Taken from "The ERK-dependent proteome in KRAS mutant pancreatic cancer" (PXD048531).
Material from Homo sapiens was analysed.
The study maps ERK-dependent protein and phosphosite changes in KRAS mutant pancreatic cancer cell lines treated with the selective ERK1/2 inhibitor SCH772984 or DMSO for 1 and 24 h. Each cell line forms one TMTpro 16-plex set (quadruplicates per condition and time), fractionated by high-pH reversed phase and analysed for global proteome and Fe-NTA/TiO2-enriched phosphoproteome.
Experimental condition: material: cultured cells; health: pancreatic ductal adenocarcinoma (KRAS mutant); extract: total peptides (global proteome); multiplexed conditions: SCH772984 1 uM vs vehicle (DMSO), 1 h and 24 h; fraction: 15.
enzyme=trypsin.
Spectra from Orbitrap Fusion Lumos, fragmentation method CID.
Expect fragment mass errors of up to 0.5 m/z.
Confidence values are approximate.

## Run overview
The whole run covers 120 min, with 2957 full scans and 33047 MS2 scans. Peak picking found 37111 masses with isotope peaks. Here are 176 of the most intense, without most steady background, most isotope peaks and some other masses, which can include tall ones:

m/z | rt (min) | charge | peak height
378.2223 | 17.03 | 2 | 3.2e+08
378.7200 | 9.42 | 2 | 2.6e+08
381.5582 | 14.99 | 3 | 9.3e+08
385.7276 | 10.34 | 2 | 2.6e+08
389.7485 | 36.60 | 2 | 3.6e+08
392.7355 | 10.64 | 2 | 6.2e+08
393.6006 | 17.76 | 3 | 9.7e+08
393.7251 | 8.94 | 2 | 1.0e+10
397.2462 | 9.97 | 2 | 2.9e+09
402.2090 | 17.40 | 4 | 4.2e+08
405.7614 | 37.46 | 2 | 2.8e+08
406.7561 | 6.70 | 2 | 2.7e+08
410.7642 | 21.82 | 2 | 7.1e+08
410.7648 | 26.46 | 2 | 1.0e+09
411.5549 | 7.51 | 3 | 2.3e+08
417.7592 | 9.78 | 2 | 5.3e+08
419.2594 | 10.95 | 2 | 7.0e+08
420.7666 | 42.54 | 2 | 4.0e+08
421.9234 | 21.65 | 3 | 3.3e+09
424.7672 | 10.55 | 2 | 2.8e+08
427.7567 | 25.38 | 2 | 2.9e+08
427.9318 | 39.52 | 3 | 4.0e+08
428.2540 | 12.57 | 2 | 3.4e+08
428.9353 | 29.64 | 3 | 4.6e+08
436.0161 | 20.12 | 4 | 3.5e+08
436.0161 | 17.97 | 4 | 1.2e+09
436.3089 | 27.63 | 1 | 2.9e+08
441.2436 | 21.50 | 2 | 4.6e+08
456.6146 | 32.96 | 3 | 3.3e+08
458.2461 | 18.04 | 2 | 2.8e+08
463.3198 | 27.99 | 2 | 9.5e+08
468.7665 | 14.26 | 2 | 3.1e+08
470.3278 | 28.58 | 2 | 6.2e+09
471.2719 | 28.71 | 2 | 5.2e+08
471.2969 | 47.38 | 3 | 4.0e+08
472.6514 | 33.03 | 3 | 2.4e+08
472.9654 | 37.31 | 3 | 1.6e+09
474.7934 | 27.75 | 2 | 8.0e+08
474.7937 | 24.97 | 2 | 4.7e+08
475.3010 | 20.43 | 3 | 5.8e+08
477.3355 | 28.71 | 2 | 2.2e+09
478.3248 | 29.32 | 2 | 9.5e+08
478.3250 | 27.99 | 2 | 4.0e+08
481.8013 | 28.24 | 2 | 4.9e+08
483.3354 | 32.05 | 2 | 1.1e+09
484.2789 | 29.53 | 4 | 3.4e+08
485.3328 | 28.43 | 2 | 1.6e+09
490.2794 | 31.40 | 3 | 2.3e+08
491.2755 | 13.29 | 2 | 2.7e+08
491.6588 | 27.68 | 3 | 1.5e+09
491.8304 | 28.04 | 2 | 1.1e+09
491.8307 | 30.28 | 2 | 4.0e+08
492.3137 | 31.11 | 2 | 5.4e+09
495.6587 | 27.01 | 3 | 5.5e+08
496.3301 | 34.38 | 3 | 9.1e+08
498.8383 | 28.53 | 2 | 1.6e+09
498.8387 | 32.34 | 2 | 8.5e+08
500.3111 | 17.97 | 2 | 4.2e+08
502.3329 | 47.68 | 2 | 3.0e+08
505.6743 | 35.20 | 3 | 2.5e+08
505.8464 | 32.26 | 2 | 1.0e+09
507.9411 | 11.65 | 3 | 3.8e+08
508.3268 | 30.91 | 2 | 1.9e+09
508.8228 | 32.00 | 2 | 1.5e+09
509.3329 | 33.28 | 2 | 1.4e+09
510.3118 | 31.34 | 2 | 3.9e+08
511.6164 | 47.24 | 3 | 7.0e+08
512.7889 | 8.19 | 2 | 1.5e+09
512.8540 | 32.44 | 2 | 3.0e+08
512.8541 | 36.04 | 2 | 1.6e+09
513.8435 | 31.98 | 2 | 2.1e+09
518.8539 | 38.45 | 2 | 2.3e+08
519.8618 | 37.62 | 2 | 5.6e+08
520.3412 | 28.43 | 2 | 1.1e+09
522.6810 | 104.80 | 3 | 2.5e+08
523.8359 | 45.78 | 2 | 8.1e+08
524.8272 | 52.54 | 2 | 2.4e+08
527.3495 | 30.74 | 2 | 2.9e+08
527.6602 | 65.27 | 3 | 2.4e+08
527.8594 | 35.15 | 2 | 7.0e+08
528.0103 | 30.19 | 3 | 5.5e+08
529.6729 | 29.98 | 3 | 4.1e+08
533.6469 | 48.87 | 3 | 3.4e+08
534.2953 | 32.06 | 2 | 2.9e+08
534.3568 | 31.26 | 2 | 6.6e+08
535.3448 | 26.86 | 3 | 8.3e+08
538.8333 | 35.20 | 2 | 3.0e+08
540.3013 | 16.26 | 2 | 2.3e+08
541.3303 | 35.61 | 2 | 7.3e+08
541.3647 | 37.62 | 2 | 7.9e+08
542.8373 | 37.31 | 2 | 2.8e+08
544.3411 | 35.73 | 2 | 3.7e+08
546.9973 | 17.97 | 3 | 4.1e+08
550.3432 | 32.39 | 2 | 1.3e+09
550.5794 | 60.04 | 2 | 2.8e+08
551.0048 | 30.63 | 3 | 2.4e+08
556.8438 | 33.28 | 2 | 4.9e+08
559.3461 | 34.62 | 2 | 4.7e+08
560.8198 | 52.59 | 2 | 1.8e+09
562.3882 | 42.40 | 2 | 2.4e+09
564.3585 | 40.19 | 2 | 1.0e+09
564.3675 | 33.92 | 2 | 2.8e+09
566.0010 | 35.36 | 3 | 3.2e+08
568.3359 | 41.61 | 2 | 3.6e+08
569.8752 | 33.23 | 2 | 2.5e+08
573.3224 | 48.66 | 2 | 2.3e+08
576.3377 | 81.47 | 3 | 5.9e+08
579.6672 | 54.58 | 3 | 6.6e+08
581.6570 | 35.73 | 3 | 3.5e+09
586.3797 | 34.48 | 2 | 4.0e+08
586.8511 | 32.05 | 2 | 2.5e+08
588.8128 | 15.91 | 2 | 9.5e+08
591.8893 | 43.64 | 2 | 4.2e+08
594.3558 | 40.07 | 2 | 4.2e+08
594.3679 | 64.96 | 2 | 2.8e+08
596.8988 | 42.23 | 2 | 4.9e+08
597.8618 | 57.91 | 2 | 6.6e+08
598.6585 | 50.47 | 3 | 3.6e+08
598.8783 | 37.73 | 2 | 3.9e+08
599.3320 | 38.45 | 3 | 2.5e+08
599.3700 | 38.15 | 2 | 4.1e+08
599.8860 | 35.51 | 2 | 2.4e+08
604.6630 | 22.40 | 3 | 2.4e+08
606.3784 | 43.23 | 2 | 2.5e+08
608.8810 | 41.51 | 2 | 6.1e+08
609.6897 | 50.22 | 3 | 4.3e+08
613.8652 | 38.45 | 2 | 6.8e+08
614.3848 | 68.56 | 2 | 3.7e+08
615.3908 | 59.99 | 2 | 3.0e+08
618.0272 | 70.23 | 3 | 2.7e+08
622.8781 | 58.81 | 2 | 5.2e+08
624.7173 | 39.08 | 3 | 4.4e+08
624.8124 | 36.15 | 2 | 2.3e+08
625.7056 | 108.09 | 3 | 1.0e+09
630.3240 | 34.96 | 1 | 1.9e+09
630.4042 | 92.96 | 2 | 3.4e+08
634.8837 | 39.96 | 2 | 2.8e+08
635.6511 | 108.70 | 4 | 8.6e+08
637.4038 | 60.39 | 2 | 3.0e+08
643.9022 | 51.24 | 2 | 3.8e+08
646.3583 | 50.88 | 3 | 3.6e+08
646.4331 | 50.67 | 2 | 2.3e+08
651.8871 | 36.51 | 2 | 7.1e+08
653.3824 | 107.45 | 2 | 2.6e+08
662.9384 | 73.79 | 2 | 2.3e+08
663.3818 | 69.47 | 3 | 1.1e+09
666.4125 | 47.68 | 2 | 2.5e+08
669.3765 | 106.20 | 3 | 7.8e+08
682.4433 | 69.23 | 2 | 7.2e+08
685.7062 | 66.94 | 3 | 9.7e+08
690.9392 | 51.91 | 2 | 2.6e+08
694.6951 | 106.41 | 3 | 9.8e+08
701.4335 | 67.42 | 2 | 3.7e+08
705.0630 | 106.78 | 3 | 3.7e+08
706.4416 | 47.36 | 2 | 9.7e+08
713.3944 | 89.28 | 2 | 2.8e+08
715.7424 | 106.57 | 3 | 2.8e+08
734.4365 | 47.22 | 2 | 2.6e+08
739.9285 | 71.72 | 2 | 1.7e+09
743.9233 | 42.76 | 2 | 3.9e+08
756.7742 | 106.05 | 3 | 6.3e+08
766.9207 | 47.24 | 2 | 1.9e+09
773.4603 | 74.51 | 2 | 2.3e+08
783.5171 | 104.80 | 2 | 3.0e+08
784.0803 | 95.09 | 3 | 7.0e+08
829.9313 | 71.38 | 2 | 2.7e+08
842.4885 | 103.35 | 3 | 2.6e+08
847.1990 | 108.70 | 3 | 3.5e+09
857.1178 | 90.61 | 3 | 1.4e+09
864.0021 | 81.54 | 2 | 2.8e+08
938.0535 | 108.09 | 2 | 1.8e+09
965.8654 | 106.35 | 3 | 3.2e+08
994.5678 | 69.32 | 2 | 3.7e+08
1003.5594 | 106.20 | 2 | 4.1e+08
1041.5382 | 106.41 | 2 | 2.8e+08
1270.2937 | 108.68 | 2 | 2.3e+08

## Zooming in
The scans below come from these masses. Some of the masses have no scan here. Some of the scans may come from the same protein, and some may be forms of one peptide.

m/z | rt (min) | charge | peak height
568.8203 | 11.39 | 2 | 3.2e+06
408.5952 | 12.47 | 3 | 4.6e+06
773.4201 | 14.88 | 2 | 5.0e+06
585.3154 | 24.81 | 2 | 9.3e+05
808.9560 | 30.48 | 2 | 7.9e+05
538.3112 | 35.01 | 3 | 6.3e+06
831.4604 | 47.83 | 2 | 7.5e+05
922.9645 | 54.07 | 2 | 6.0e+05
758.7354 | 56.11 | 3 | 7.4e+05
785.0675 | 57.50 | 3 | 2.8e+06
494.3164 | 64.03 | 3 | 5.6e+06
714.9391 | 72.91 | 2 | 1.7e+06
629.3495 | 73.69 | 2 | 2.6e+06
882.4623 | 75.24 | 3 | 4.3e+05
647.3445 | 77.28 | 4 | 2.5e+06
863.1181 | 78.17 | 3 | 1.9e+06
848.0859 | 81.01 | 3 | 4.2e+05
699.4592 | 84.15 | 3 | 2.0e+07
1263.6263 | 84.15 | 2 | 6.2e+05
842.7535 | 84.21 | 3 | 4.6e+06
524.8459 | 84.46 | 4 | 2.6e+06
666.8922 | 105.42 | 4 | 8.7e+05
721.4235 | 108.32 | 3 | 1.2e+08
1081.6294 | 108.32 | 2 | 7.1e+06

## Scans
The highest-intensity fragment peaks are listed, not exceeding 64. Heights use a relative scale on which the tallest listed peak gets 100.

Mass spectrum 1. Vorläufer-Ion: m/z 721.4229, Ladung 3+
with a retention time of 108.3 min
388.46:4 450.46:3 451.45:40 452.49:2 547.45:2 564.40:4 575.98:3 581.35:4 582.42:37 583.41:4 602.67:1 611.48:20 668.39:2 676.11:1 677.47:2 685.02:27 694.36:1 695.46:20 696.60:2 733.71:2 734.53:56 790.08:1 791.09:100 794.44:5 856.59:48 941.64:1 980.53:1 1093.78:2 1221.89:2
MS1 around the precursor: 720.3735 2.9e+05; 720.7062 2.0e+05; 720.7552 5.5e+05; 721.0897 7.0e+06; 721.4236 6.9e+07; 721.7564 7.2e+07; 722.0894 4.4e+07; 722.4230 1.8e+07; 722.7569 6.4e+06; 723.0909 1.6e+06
Call: (+304.21)-LYSPSQIGAFVLMK(+304.21)
Confidence in the match: 99%
From: Stress-70 protein, mitochondrial (HSPA9, P38646)
Labelled peaks:
  451.45 y1
  582.42 y2
  695.46 y3
  794.44 y4
  941.64 y5
  581.35 b2
  668.39 b3
  575.98 b8²⁺
  611.48 b9²⁺
  685.02 b10²⁺
  734.53 b11²⁺
  791.09 b12²⁺
  856.59 b13²⁺
  677.47 y3-H2O
  452.49 y1 isotope
  583.41 y2 isotope
  696.60 y3 isotope

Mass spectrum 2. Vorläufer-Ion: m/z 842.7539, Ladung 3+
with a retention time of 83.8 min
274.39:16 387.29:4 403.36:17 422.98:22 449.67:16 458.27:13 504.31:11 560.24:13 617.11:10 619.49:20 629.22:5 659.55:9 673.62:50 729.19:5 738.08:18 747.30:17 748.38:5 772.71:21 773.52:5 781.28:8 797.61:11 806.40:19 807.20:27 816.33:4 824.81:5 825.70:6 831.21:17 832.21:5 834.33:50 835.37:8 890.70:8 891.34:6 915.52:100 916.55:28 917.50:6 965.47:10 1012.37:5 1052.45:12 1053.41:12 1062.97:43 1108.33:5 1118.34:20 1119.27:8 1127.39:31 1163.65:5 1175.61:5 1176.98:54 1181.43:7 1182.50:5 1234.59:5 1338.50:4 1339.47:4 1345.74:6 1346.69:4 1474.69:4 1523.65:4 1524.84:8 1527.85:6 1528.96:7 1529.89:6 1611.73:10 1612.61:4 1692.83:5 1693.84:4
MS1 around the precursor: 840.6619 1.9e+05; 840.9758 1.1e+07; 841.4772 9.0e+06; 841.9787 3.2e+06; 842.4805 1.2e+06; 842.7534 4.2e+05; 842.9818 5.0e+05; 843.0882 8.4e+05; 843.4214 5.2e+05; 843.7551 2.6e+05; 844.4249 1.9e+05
Call: (+304.21)-GSPLNAAPYGIESMSQDTEVR
Confidence in the match: 99%
From: Tyrosine-protein phosphatase non-receptor type 1 (PTPN1, P18031)
Labelled peaks:
  274.39 y2
  403.36 y3
  504.31 y4
  619.49 y5
  747.30 y6
  834.33 y7
  965.47 y8
  1052.45 y9
  1181.43 y10
  1611.73 y14
  806.40 y14²⁺
  659.55 b4
  422.98 b6²⁺
  915.52 b7
  458.27 b7²⁺
  1175.61 b9
  617.11 b10²⁺
  1345.74 b11
  673.62 b11²⁺
  1474.69 b12
  738.08 b12²⁺
  781.28 b13²⁺
  1692.83 b14
  890.70 b15²⁺
  1062.97 b18²⁺
  1127.39 b19²⁺
  1176.98 b20²⁺
  816.33 y7-H2O
  797.61 y14-H2O²⁺
  772.71 b13-H2O²⁺
  1053.41 b18-H2O²⁺
  1118.34 b19-H2O²⁺
  748.38 y6 isotope
  835.37 y7 isotope
  916.55 b7 isotope
  1182.50 y10 isotope
  1346.69 b11 isotope
  1612.61 y14 isotope
  1693.84 b14 isotope

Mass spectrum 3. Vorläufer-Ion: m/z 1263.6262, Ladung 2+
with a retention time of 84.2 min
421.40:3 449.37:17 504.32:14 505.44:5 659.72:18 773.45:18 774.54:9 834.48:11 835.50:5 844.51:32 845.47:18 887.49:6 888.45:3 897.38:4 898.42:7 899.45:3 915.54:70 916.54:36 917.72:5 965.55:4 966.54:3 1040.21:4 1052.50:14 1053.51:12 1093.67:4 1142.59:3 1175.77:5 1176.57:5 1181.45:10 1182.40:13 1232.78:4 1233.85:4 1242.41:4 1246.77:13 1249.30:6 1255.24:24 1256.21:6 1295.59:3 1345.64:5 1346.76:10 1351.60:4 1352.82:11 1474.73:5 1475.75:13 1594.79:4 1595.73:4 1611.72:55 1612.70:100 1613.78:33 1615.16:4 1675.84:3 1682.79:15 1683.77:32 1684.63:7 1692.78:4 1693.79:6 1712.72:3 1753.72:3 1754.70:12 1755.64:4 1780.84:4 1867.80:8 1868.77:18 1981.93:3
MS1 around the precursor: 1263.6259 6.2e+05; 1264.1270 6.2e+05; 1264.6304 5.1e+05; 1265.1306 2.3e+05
The same neutral mass as scan 2, at another charge and at about the same time. The peaks in common include that scan's b12, b14, y4, y7, y8, y9, y10 and y14.
Call: (+304.21)-GSPLNAAPYGIESMSQDTEVR
Confidence in the match: 99%
From: Tyrosine-protein phosphatase non-receptor type 1 (PTPN1, P18031)
Labelled peaks:
  504.32 y4
  834.48 y7
  965.55 y8
  1052.50 y9
  1181.45 y10
  1351.60 y12
  1611.72 y14
  1682.79 y15
  1753.72 y16
  1867.80 y17
  449.37 b2
  773.45 b5
  844.51 b6
  915.54 b7
  1175.77 b9
  1232.78 b10
  1345.64 b11
  1474.73 b12
  1692.78 b14
  1594.79 y14-NH3
  898.42 b7-NH3
  1675.84 b14-NH3
  421.40 a2
  887.49 a7
  505.44 y4 isotope
  774.54 b5 isotope
  835.50 y7 isotope
  845.47 b6 isotope
  899.45 b7-NH3 isotope
  916.54 b7 isotope
  1233.85 b10 isotope
  1595.73 y14-NH3 isotope

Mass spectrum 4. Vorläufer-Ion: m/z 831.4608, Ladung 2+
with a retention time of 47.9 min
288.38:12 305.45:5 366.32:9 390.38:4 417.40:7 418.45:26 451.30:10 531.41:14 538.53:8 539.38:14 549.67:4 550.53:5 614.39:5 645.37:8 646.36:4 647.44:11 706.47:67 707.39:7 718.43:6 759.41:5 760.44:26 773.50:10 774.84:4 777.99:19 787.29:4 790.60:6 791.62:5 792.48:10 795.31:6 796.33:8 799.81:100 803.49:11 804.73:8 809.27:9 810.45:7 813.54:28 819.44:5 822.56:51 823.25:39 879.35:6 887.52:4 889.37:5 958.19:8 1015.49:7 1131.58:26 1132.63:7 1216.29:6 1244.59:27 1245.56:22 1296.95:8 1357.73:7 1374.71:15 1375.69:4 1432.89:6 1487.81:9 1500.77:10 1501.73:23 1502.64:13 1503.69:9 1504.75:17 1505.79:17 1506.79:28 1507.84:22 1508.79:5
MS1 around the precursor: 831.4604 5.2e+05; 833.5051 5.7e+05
Call: (+304.21)-LINQNQTEEIR
Confidence in the match: 99%
From: Pleckstrin homology domain-containing family H member 2 (PLEKHH2, Q8IVE3)
Labelled peaks:
  288.38 y2
  417.40 y3
  647.44 y5
  889.37 y7
  1131.58 y9
  1244.59 y10
  418.45 b1
  531.41 b2
  645.37 b3
  773.50 b4
  887.52 b5
  1015.49 b6
  1374.71 b9
  1487.81 b10
  1357.73 b9-NH3
  390.38 a1
  822.56 parent-H2O²⁺
  646.36 b3 isotope
  1132.63 y9 isotope
  1375.69 b9 isotope

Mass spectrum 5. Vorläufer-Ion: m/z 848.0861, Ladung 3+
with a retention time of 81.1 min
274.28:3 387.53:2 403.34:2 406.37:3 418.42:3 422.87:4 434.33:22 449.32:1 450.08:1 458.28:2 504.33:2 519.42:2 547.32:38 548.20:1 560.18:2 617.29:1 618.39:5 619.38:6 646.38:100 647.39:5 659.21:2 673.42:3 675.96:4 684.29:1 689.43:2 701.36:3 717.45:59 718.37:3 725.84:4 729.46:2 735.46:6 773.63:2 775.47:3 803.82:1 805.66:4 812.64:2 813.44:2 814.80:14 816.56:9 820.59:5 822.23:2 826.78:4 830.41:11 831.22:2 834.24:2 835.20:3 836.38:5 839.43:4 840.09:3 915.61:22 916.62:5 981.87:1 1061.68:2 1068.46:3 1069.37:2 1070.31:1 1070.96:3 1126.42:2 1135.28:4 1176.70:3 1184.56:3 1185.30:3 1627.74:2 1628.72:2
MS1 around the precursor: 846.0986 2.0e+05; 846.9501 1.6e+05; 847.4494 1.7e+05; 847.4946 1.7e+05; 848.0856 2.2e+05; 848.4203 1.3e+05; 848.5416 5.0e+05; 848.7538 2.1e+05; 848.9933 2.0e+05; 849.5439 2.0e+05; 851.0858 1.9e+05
Relative to scan 2, the neutral mass is about 16.00 Da heavier. The peaks in common include that scan's b7, b11²⁺, y2, y3, y4, y5 and y7. Shifted by that mass, divided by the ion's charge: that scan's b19²⁺ to 1135.28, b20²⁺ to 1184.56, y9 to 1068.46, y14 to 1627.74, y14²⁺ to 814.80.
Call: (+304.21)-GSPLNAAPYGIESM(+15.99)SQDTEVR
Confidence in the match: 99%
From: Tyrosine-protein phosphatase non-receptor type 1 (PTPN1, P18031)
Labelled peaks:
  274.28 y2
  403.34 y3
  504.33 y4
  619.38 y5
  834.24 y7
  1068.46 y9
  1627.74 y14
  814.80 y14²⁺
  449.32 b2
  915.61 b7
  673.42 b11²⁺
  1135.28 b19²⁺
  1184.56 b20²⁺
  816.56 a6 or y7-H2O
  916.62 b7 isotope
  1069.37 y9 isotope
  1628.72 y14 isotope

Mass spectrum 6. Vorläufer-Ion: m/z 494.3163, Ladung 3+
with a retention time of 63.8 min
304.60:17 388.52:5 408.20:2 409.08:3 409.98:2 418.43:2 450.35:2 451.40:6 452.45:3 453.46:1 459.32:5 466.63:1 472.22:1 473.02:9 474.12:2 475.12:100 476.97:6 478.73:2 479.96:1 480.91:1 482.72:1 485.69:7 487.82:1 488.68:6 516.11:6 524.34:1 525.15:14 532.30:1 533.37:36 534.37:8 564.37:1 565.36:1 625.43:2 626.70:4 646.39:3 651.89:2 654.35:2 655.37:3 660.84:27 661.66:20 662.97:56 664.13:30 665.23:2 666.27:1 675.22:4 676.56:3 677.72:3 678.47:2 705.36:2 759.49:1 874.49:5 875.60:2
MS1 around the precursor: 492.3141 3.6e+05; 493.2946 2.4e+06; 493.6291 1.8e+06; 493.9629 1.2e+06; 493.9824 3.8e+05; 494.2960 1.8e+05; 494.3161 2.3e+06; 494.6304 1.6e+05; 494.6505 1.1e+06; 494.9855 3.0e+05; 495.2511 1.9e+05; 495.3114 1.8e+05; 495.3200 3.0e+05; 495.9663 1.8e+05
Call: (+304.21)-IDLLDRK(+304.21)
Confidence in the match: 80%
From: Tyrosine--tRNA ligase, cytoplasmic (YARS1, P54577), if the peptide is right
Labelled peaks:
  451.40 y1
  304.60 y2²⁺
  475.12 y5²⁺
  533.37 b2
  646.39 b3
  874.49 b5
  516.11 b6²⁺
  534.37 b2 isotope
  875.60 b5 isotope

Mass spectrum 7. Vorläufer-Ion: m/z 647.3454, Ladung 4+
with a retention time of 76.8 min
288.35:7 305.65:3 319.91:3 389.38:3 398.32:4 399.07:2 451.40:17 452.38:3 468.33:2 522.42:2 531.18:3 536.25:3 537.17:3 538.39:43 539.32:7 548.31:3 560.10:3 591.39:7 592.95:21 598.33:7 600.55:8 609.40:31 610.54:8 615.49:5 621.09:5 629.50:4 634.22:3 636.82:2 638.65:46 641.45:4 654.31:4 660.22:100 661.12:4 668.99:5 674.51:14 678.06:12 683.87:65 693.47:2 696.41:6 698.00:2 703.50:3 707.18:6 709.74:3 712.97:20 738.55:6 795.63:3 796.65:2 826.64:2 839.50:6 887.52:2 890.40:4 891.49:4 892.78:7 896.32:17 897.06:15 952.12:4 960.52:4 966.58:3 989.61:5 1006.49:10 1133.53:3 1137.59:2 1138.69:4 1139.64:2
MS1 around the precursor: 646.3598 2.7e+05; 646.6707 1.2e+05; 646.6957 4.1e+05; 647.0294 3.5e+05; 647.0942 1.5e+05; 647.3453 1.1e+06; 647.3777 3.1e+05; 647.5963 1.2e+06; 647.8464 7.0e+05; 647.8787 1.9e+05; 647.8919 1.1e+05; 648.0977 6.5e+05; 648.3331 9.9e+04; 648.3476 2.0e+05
Call: (+304.21)-HPVTGQFLYQDSNWASK(+304.21)
Confidence in the match: 99%
From: Transferrin receptor protein 1 (TFRC, P02786)
Labelled peaks:
  451.40 y1
  538.39 y2
  609.40 y3
  795.63 y4
  592.95 b8²⁺
  674.51 b9²⁺
  738.55 b10²⁺
  839.50 b12²⁺
  989.61 b14²⁺
  591.39 y3-H2O
  891.49 y5-H2O
  896.32 y12²⁺ or b13²⁺
  452.38 y1 isotope
  610.54 y3 isotope
  796.65 y4 isotope

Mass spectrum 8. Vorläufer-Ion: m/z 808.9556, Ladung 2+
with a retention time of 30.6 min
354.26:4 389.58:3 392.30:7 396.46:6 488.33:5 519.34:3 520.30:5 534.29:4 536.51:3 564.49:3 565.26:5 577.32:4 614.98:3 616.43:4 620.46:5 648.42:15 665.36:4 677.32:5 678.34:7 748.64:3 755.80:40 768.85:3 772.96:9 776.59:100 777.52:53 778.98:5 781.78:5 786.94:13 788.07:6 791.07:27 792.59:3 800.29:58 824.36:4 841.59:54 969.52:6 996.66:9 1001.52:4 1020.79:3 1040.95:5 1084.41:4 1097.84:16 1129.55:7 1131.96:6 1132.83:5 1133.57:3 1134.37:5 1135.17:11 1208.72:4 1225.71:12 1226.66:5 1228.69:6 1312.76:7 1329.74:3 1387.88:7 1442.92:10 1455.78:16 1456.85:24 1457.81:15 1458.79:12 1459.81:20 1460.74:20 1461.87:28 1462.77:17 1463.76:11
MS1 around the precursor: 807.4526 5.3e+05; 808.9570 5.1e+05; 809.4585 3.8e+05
Call: (+304.21)-SQGAQPQQVTLR
Confidence in the match: 99%
From: Isoform PML-5 of Protein PML (PML, P29590-2)
Labelled peaks:
  488.33 y4
  616.43 y5
  841.59 y7
  1097.84 y10
  1225.71 y11
  392.30 b1
  520.30 b2
  577.32 b3
  648.42 b4
  776.59 b5
  1001.52 b7
  1129.55 b8
  1228.69 b9
  1329.74 b10
  1442.92 b11
  1208.72 y11-NH3
  1312.76 b10-NH3
  620.46 a4
  748.64 a5
  800.29 parent-H2O²⁺
  777.52 b5 isotope
  1226.66 y11 isotope

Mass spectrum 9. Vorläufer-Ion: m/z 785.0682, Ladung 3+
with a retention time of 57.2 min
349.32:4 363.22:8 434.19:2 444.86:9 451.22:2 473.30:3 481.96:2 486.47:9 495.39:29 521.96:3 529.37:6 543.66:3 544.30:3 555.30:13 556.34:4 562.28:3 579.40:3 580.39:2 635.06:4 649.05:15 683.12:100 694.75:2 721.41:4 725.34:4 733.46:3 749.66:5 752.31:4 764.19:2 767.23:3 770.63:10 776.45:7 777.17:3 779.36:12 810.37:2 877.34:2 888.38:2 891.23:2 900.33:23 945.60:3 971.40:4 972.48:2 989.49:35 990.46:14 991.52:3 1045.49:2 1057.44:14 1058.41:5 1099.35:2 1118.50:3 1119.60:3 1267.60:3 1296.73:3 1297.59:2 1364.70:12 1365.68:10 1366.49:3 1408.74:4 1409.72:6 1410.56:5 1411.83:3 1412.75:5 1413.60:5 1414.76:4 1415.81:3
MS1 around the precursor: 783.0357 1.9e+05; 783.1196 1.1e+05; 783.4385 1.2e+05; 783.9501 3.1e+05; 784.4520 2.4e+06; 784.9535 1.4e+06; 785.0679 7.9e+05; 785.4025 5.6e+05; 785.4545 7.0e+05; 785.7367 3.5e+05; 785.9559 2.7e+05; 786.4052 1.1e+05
Call: (+304.21)-EGPHYTPPIPNYQPPEGR
Confidence in the match: 90%
From: Large ribosomal subunit protein mL40 (MRPL40, Q9NQ50)
Labelled peaks:
  555.30 y5
  1057.44 y9
  529.37 y9²⁺
  1267.60 y11
  1364.70 y12
  683.12 y12²⁺
  733.46 y13²⁺
  434.19 b1
  725.34 b4
  363.22 b4²⁺
  888.38 b5
  444.86 b5²⁺
  989.49 b6
  495.39 b6²⁺
  1296.73 b9
  649.05 b9²⁺
  900.33 b13²⁺
  473.30 b2-H2O
  486.47 b6-H2O²⁺
  779.36 parent-H2O³⁺
  556.34 y5 isotope
  990.46 b6 isotope
  1058.41 y9 isotope
  1297.59 b9 isotope
  1365.68 y12 isotope

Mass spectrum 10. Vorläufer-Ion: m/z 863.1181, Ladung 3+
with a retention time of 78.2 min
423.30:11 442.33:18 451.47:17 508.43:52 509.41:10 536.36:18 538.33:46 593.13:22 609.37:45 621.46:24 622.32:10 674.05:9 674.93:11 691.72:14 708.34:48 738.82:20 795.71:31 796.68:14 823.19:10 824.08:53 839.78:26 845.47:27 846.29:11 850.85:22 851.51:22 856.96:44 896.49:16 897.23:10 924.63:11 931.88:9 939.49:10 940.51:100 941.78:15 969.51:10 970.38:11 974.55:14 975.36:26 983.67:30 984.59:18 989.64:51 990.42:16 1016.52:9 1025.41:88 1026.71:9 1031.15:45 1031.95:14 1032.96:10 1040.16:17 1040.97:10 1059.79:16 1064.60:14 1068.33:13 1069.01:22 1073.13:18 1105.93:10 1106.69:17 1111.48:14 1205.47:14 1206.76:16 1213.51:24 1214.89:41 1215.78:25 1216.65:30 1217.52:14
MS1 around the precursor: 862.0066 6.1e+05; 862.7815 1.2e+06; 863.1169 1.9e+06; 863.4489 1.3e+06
Compared with scan 7, the neutral mass is about 0.98 Da heavier. Shared peaks include scan 7's b8²⁺, b10²⁺, y1, y2 and y3.
Call: (+304.21)-HPVTGQFLYQ(+0.98)DSNWASK(+304.21)
Confidence in the match: 50%
Alternative assignments: (+304.21)-HPVTGQ(+0.98)FLYQDSNWASK(+304.21) (confidence 15%)
Too few site-determining ions to place the modification firmly.
From: Transferrin receptor protein 1 (TFRC, P02786), if the peptide is right
Labelled peaks, taking the likeliest candidate:
  451.47 y1
  538.33 y2
  609.37 y3
  1111.48 y7
  975.36 y14²⁺
  442.33 b1
  924.63 b6
  536.36 b7²⁺
  593.13 b8²⁺
  738.82 b10²⁺
  897.23 b13²⁺
  1069.01 b16²⁺
  896.49 y12²⁺ or a6
  1025.41 b15²⁺ or y15²⁺

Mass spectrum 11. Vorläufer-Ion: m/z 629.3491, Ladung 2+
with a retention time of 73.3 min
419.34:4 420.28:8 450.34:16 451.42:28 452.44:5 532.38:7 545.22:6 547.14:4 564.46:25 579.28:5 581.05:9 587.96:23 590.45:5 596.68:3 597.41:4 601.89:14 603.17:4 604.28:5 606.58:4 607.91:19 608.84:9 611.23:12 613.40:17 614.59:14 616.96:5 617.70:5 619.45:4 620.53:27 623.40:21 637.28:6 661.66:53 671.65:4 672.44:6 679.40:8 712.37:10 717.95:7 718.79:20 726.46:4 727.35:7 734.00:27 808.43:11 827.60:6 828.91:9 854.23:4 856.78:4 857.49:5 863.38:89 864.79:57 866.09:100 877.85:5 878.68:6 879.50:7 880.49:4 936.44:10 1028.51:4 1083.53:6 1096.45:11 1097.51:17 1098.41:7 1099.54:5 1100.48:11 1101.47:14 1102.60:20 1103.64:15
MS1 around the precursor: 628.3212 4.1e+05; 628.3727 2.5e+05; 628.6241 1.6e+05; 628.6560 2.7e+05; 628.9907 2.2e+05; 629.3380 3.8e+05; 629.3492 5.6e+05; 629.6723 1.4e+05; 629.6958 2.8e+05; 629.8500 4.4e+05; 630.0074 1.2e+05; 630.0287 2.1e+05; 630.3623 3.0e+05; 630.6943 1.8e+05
Call: (+304.21)-NLFEQFR
Confidence in the match: 90%
From: Phospholipid-transporting ATPase IH (ATP11A, P98196) (or a close relative)
Labelled peaks:
  450.34 y3
  579.28 y4
  726.46 y5
  420.28 y6²⁺
  419.34 b1
  532.38 b2
  679.40 b3
  808.43 b4
  936.44 b5
  1083.53 b6
  620.53 parent-H2O²⁺

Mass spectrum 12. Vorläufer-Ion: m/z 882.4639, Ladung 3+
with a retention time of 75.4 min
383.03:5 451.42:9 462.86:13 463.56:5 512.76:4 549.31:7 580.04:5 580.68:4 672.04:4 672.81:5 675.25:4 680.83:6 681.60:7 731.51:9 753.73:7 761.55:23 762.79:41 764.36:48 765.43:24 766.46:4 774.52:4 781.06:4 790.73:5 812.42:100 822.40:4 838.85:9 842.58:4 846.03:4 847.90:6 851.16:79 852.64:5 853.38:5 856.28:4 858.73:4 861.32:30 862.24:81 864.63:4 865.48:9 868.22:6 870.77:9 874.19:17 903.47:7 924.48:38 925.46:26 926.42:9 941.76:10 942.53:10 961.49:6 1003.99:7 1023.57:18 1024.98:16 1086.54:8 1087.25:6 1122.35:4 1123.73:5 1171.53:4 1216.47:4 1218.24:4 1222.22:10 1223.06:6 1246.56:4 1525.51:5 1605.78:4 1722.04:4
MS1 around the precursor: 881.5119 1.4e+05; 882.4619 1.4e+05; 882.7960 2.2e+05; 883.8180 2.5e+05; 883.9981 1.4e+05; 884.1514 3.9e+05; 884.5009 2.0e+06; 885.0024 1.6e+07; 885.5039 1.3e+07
Call: (+304.21)-ANATVDGLEQGYVVC(+57.02)PSEK(+304.21)
Confidence in the match: 90%
From: ATP-dependent RNA helicase DDX18 (DDX18, Q9NVP1)
Labelled peaks:
  451.42 y1
  764.36 y4
  924.48 y5
  462.86 y5²⁺
  1023.57 y6
  761.55 b5
  680.83 b11²⁺
  762.79 b12²⁺
  812.42 b13²⁺
  1722.04 b14
  861.32 b14²⁺
  941.76 b15²⁺
  1605.78 b13-NH3
  852.64 b14-H2O²⁺
  1024.98 b17-H2O²⁺ or b17-NH3²⁺
  765.43 y4 isotope
  925.46 y5 isotope

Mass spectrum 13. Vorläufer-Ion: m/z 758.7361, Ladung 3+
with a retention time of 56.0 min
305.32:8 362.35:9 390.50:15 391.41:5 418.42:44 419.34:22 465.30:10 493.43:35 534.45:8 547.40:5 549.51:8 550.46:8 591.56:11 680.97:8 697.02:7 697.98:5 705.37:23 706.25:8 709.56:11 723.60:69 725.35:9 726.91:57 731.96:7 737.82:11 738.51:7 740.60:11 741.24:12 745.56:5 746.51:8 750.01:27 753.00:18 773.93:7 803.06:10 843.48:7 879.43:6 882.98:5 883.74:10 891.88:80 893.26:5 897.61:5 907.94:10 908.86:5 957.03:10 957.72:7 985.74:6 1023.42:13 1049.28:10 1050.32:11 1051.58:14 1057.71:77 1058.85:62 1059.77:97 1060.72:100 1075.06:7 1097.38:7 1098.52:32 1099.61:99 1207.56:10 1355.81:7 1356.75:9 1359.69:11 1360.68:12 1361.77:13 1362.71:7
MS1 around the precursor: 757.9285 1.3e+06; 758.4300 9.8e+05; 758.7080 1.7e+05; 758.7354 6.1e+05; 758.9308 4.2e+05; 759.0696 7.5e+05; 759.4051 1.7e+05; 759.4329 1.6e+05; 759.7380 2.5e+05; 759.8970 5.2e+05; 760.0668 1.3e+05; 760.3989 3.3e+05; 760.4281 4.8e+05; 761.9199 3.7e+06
Call: (+304.21)-GMPPPLR(+14.02)GGPGGPGGPGGPMGR
Confidence in the match: 85%
From: RNA-binding protein EWS (EWSR1, Q01844)
Labelled peaks:
  547.40 y13²⁺
  1207.56 y15
  891.88 y20²⁺
  362.35 b1
  493.43 b2
  897.61 b6
  534.45 b7²⁺
  591.56 b9²⁺
  697.02 b12²⁺
  745.56 b13²⁺
  773.93 b14²⁺
  907.94 b18²⁺
  1360.68 y16-NH3
  465.30 a2
  753.00 parent-H2O³⁺
  1361.77 y16-NH3 isotope

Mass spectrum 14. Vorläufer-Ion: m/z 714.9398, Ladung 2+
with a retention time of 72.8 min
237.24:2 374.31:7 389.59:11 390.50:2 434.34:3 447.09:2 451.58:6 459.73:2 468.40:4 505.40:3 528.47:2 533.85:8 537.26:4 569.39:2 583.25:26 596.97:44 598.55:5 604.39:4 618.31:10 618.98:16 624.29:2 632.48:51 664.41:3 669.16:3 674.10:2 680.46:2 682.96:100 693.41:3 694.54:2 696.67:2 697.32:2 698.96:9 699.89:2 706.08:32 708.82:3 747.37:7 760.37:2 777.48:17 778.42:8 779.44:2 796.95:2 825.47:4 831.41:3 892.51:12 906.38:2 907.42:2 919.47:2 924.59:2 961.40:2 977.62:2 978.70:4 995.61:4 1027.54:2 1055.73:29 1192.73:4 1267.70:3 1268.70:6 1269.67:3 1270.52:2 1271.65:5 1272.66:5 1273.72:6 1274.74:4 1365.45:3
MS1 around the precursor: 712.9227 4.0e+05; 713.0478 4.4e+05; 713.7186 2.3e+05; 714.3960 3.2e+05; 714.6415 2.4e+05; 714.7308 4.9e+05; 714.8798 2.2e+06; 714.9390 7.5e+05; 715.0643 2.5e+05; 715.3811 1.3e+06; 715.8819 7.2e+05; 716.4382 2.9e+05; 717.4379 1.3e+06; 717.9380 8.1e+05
Call: (+304.21)-EAVNLFK(+304.21)
Confidence in the match: 90%
From: Rho guanine nucleotide exchange factor 28 (ARHGEF28, Q8N1W1)
Labelled peaks:
  451.58 y1
  598.55 y2
  995.61 y6
  505.40 b2
  604.39 b3
  831.41 b5
  706.08 parent-H2O²⁺

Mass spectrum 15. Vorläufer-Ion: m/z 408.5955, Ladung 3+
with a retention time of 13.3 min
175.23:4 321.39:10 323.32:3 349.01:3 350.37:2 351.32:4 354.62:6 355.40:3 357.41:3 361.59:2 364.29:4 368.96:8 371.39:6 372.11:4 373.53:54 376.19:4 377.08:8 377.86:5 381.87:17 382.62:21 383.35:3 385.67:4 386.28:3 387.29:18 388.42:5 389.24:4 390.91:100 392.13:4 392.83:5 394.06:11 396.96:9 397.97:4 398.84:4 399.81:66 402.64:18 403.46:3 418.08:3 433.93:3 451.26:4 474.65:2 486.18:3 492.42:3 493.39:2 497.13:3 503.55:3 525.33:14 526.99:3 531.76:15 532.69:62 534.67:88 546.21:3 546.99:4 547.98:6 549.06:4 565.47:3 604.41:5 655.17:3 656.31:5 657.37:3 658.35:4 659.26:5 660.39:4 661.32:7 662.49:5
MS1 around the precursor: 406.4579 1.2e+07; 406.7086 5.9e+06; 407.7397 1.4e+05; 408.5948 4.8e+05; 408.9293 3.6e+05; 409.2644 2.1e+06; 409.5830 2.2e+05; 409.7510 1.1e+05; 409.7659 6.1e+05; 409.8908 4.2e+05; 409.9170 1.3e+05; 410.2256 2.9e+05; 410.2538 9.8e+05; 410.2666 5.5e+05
Call: no confident match

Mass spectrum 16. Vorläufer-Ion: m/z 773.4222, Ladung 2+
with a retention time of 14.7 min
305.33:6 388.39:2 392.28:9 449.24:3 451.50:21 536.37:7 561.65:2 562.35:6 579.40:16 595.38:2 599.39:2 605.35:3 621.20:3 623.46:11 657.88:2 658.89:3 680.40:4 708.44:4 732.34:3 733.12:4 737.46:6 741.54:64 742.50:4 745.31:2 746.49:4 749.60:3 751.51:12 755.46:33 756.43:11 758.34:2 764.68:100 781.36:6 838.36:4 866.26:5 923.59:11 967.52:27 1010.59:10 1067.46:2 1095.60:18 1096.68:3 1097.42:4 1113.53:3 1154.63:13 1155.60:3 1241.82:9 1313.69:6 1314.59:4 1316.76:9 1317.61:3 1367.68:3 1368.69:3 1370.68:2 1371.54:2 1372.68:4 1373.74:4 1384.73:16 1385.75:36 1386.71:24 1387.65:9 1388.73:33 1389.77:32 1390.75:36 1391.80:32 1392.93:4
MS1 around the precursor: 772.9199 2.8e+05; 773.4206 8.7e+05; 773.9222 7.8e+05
Call: (+304.21)-SGSSGTGEQK(+304.21)
Confidence in the match: 99%
From: Stress-70 protein, mitochondrial (HSPA9, P38646)
Labelled peaks:
  451.50 y1
  579.40 y2
  708.44 y3
  923.59 y6
  1010.59 y7
  1154.63 y9
  392.28 b1
  449.24 b2
  536.37 b3
  623.46 b4
  680.40 b5
  781.36 b6
  838.36 b7
  967.52 b8
  1095.60 b9
  562.35 y2-NH3
  605.35 b4-H2O
  595.38 a4
  764.68 parent-H2O²⁺
  1096.68 b9 isotope
  1155.60 y9 isotope

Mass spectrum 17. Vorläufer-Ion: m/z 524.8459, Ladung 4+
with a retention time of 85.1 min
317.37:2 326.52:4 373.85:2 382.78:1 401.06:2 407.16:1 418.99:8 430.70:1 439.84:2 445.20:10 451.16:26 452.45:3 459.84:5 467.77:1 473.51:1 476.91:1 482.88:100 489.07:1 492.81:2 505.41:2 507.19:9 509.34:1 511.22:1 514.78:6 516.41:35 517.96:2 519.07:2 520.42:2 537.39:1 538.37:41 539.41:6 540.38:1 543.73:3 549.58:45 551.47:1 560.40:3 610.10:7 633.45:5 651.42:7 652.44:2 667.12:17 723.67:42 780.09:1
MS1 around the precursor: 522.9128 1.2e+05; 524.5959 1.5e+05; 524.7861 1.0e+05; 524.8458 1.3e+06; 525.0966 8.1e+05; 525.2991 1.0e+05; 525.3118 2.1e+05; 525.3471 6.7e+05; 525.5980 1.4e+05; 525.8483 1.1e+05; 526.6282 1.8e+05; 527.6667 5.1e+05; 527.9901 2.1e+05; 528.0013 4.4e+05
Call: (+304.21)-K(+304.21)VPVSVNLLSK(+304.21)
Confidence in the match: 99%
From: Ribosomal L1 domain-containing protein 1 (RSL1D1, O76021)
Labelled peaks:
  451.16 y1
  538.37 y2
  651.42 y3
  418.99 b2²⁺
  560.40 b5²⁺
  610.10 b6²⁺
  667.12 b7²⁺
  723.67 b8²⁺
  633.45 y3-H2O
  539.41 y2 isotope
  652.44 y3 isotope

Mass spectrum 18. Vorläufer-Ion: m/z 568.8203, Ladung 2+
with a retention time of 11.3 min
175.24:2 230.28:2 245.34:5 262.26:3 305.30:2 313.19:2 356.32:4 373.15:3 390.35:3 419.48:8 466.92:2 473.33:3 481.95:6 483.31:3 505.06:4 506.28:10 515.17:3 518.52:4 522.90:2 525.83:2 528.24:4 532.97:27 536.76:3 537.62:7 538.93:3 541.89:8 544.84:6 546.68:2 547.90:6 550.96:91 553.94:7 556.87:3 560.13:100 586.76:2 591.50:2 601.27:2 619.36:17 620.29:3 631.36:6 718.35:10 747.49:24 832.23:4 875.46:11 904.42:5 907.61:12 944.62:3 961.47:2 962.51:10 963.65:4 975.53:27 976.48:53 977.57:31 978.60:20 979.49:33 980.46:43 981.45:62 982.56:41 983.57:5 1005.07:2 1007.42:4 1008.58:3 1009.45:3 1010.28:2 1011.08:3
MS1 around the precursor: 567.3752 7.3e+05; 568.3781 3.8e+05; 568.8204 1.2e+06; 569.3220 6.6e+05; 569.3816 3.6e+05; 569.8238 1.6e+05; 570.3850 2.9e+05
Call: (+304.21)-NSLQQSR
Confidence in the match: 99%
From: Oxysterol-binding protein-related protein 1 (OSBPL1A, Q9BXW6)
Labelled peaks:
  175.24 y1
  262.26 y2
  390.35 y3
  631.36 y5
  718.35 y6
  506.28 b2
  619.36 b3
  747.49 b4
  875.46 b5
  962.51 b6
  373.15 y3-NH3
  601.27 b3-H2O
  560.13 parent-H2O²⁺
  620.29 b3 isotope
  963.65 b6 isotope

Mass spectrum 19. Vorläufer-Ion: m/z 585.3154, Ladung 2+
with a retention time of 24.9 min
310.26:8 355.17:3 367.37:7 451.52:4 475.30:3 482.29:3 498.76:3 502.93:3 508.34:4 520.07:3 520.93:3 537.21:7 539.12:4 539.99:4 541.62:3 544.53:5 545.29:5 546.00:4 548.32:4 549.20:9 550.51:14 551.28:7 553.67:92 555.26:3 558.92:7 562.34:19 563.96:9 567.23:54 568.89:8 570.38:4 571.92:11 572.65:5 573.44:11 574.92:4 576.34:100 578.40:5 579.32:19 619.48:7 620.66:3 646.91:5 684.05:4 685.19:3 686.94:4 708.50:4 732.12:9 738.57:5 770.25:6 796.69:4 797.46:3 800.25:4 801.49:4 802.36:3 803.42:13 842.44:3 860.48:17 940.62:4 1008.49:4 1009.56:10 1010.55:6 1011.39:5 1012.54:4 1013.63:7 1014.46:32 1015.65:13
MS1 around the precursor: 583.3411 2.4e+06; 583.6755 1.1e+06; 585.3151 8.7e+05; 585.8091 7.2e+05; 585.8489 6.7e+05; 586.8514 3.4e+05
Call: (+304.21)-GLSGPSGPGH
Confidence in the match: 99%
From: Scaffold attachment factor B2 (SAFB2, Q14151)
Labelled peaks:
  310.26 y3
  367.37 y4
  475.30 b2
  562.34 b3
  619.48 b4
  803.42 b6
  860.48 b7
  1014.46 b9
  842.44 b7-H2O
  576.34 parent-H2O²⁺
  620.66 b4 isotope
  1015.65 b9 isotope

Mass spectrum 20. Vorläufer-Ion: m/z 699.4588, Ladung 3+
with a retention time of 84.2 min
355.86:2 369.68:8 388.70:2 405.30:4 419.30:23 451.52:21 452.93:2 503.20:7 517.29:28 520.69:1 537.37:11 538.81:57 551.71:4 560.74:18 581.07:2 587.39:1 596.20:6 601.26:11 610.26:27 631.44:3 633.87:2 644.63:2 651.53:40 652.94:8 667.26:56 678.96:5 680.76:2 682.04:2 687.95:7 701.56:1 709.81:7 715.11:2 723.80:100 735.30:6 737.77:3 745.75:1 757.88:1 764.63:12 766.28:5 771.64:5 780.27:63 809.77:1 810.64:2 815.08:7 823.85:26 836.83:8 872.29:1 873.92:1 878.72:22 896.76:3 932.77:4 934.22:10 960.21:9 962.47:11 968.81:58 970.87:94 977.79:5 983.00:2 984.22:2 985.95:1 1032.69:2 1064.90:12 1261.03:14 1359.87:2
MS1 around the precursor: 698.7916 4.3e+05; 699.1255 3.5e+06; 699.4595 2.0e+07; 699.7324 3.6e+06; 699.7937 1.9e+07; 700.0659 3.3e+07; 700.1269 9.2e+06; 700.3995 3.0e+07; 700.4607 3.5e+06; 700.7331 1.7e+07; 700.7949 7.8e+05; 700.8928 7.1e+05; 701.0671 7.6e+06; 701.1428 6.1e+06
Same neutral mass as scan 17, at another charge. Shared peaks include scan 17's b5²⁺, b6²⁺, b7²⁺, b8²⁺, y1, y2 and y3.
Call: (+304.21)-K(+304.21)VPVSVNLLSK(+304.21)
Confidence in the match: 99%
From: Ribosomal L1 domain-containing protein 1 (RSL1D1, O76021)
Labelled peaks:
  451.52 y1
  538.81 y2
  651.53 y3
  764.63 y4
  878.72 y5
  977.79 y6
  1064.90 y7
  1261.03 y9
  737.77 b1
  369.68 b1²⁺
  836.83 b2
  517.29 b4²⁺
  560.74 b5²⁺
  610.26 b6²⁺
  667.26 b7²⁺
  723.80 b8²⁺
  780.27 b9²⁺
  823.85 b10²⁺
  551.71 b5-H2O²⁺
  601.26 b6-H2O²⁺
  709.81 a1

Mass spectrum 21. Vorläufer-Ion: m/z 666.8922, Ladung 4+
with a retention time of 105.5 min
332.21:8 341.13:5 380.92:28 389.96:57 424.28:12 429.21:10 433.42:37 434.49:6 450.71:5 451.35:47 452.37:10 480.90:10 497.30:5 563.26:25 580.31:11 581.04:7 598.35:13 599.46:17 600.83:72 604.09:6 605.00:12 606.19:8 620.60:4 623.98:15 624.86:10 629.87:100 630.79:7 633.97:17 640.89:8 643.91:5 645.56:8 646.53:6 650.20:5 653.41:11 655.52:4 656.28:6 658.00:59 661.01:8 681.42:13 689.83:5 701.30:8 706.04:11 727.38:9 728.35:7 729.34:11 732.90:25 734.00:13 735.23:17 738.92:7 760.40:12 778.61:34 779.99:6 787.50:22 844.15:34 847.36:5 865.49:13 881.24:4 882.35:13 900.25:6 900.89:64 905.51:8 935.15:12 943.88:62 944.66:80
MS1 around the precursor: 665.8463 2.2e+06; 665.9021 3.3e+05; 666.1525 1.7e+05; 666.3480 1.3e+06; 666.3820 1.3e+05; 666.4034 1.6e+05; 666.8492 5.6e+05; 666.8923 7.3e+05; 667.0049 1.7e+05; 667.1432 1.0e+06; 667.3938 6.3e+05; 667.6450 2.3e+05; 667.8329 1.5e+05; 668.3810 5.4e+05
Call: (+304.21)-REPIPSLEAIYLLSPTEK(+304.21)
Confidence in the match: 90%
From: Syntaxin-binding protein 2 (STXBP2, Q15833)
Labelled peaks:
  451.35 y1
  580.31 y2
  681.42 y3
  778.61 y4
  389.96 y4²⁺
  865.49 y5
  706.04 b10²⁺
  787.50 b11²⁺
  844.15 b12²⁺
  900.89 b13²⁺
  943.88 b14²⁺
  760.40 y4-H2O
  935.15 b14-H2O²⁺
  452.37 y1 isotope

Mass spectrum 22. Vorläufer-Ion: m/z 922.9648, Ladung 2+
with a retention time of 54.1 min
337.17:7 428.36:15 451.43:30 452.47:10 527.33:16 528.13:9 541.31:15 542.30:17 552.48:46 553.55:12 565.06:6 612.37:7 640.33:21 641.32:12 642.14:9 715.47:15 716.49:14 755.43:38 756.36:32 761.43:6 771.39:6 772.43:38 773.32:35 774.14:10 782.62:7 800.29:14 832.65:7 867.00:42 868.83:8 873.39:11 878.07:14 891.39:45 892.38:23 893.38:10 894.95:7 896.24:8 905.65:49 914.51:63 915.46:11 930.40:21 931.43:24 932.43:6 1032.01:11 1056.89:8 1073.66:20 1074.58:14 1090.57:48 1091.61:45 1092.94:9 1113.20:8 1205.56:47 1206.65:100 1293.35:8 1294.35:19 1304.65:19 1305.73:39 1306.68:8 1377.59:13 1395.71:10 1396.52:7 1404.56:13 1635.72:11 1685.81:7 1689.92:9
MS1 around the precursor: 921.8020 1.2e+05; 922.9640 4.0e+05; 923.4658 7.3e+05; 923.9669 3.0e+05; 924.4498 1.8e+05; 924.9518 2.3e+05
Call: LPAC(+57.02)VVDC(+57.02)GTGYTK(+304.21)
Confidence in the match: 99%
From: Actin-related protein 3 (ACTR3, P61158)
Labelled peaks:
  451.43 y1
  552.48 y2
  715.47 y3
  772.43 y4
  873.39 y5
  930.40 y6
  1090.57 y7
  1205.56 y8
  1304.65 y9
  782.62 y11²⁺
  541.31 b5
  640.33 b6
  755.43 b7
  612.37 a6
  452.47 y1 isotope
  553.55 y2 isotope
  641.32 b6 isotope

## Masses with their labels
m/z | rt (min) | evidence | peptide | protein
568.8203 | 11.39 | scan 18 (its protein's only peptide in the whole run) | (+304.21)-NSLQQSR | OSBPL1A (rests on one peptide)
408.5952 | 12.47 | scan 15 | unlabelled | -
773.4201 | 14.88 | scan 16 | (+304.21)-SGSSGTGEQK(+304.21) | HSPA9
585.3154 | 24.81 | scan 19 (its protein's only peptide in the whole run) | (+304.21)-GLSGPSGPGH | SAFB2 (rests on one peptide)
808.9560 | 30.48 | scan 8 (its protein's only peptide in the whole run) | (+304.21)-SQGAQPQQVTLR | PML (rests on one peptide)
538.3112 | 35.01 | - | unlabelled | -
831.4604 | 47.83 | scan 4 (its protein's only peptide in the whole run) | (+304.21)-LINQNQTEEIR | PLEKHH2 (rests on one peptide)
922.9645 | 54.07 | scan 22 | LPAC(+57.02)VVDC(+57.02)GTGYTK(+304.21) | ACTR3
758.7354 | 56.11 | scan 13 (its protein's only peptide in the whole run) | (+304.21)-GMPPPLR(+14.02)GGPGGPGGPGGPMGR | EWSR1 (rests on one peptide)
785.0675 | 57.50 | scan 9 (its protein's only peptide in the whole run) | (+304.21)-EGPHYTPPIPNYQPPEGR | MRPL40 (rests on one peptide)
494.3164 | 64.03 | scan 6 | (+304.21)-IDLLDRK(+304.21) (uncertain) | YARS1, if the peptide is right
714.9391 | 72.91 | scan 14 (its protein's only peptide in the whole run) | (+304.21)-EAVNLFK(+304.21) | ARHGEF28 (rests on one peptide)
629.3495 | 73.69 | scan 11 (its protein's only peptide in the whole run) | (+304.21)-NLFEQFR | ATP11A (or a close relative) (rests on one peptide)
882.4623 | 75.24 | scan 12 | (+304.21)-ANATVDGLEQGYVVC(+57.02)PSEK(+304.21) | DDX18
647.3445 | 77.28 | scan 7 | (+304.21)-HPVTGQFLYQDSNWASK(+304.21) | TFRC
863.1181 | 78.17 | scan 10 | (+304.21)-HPVTGQFLYQ(+0.98)DSNWASK(+304.21) (uncertain) | TFRC, if the peptide is right
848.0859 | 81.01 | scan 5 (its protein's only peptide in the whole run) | (+304.21)-GSPLNAAPYGIESM(+15.99)SQDTEVR | PTPN1 (rests on one peptide)
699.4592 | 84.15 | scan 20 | (+304.21)-K(+304.21)VPVSVNLLSK(+304.21) | RSL1D1
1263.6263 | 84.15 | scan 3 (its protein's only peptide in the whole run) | (+304.21)-GSPLNAAPYGIESMSQDTEVR | PTPN1 (rests on one peptide)
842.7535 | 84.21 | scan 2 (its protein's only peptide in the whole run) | (+304.21)-GSPLNAAPYGIESMSQDTEVR | PTPN1 (rests on one peptide)
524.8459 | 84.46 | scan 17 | (+304.21)-K(+304.21)VPVSVNLLSK(+304.21) | RSL1D1
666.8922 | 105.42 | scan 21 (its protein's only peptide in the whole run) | (+304.21)-REPIPSLEAIYLLSPTEK(+304.21) | STXBP2 (rests on one peptide)
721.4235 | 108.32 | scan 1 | (+304.21)-LYSPSQIGAFVLMK(+304.21) | HSPA9
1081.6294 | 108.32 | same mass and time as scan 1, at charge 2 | (+304.21)-LYSPSQIGAFVLMK(+304.21) | HSPA9

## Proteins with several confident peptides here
- Scans 1 and 16: 2 peptides of Stress-70 protein, mitochondrial (HSPA9, P38646). These scans cover residues 160-173 and 662-671 of its 679 residues.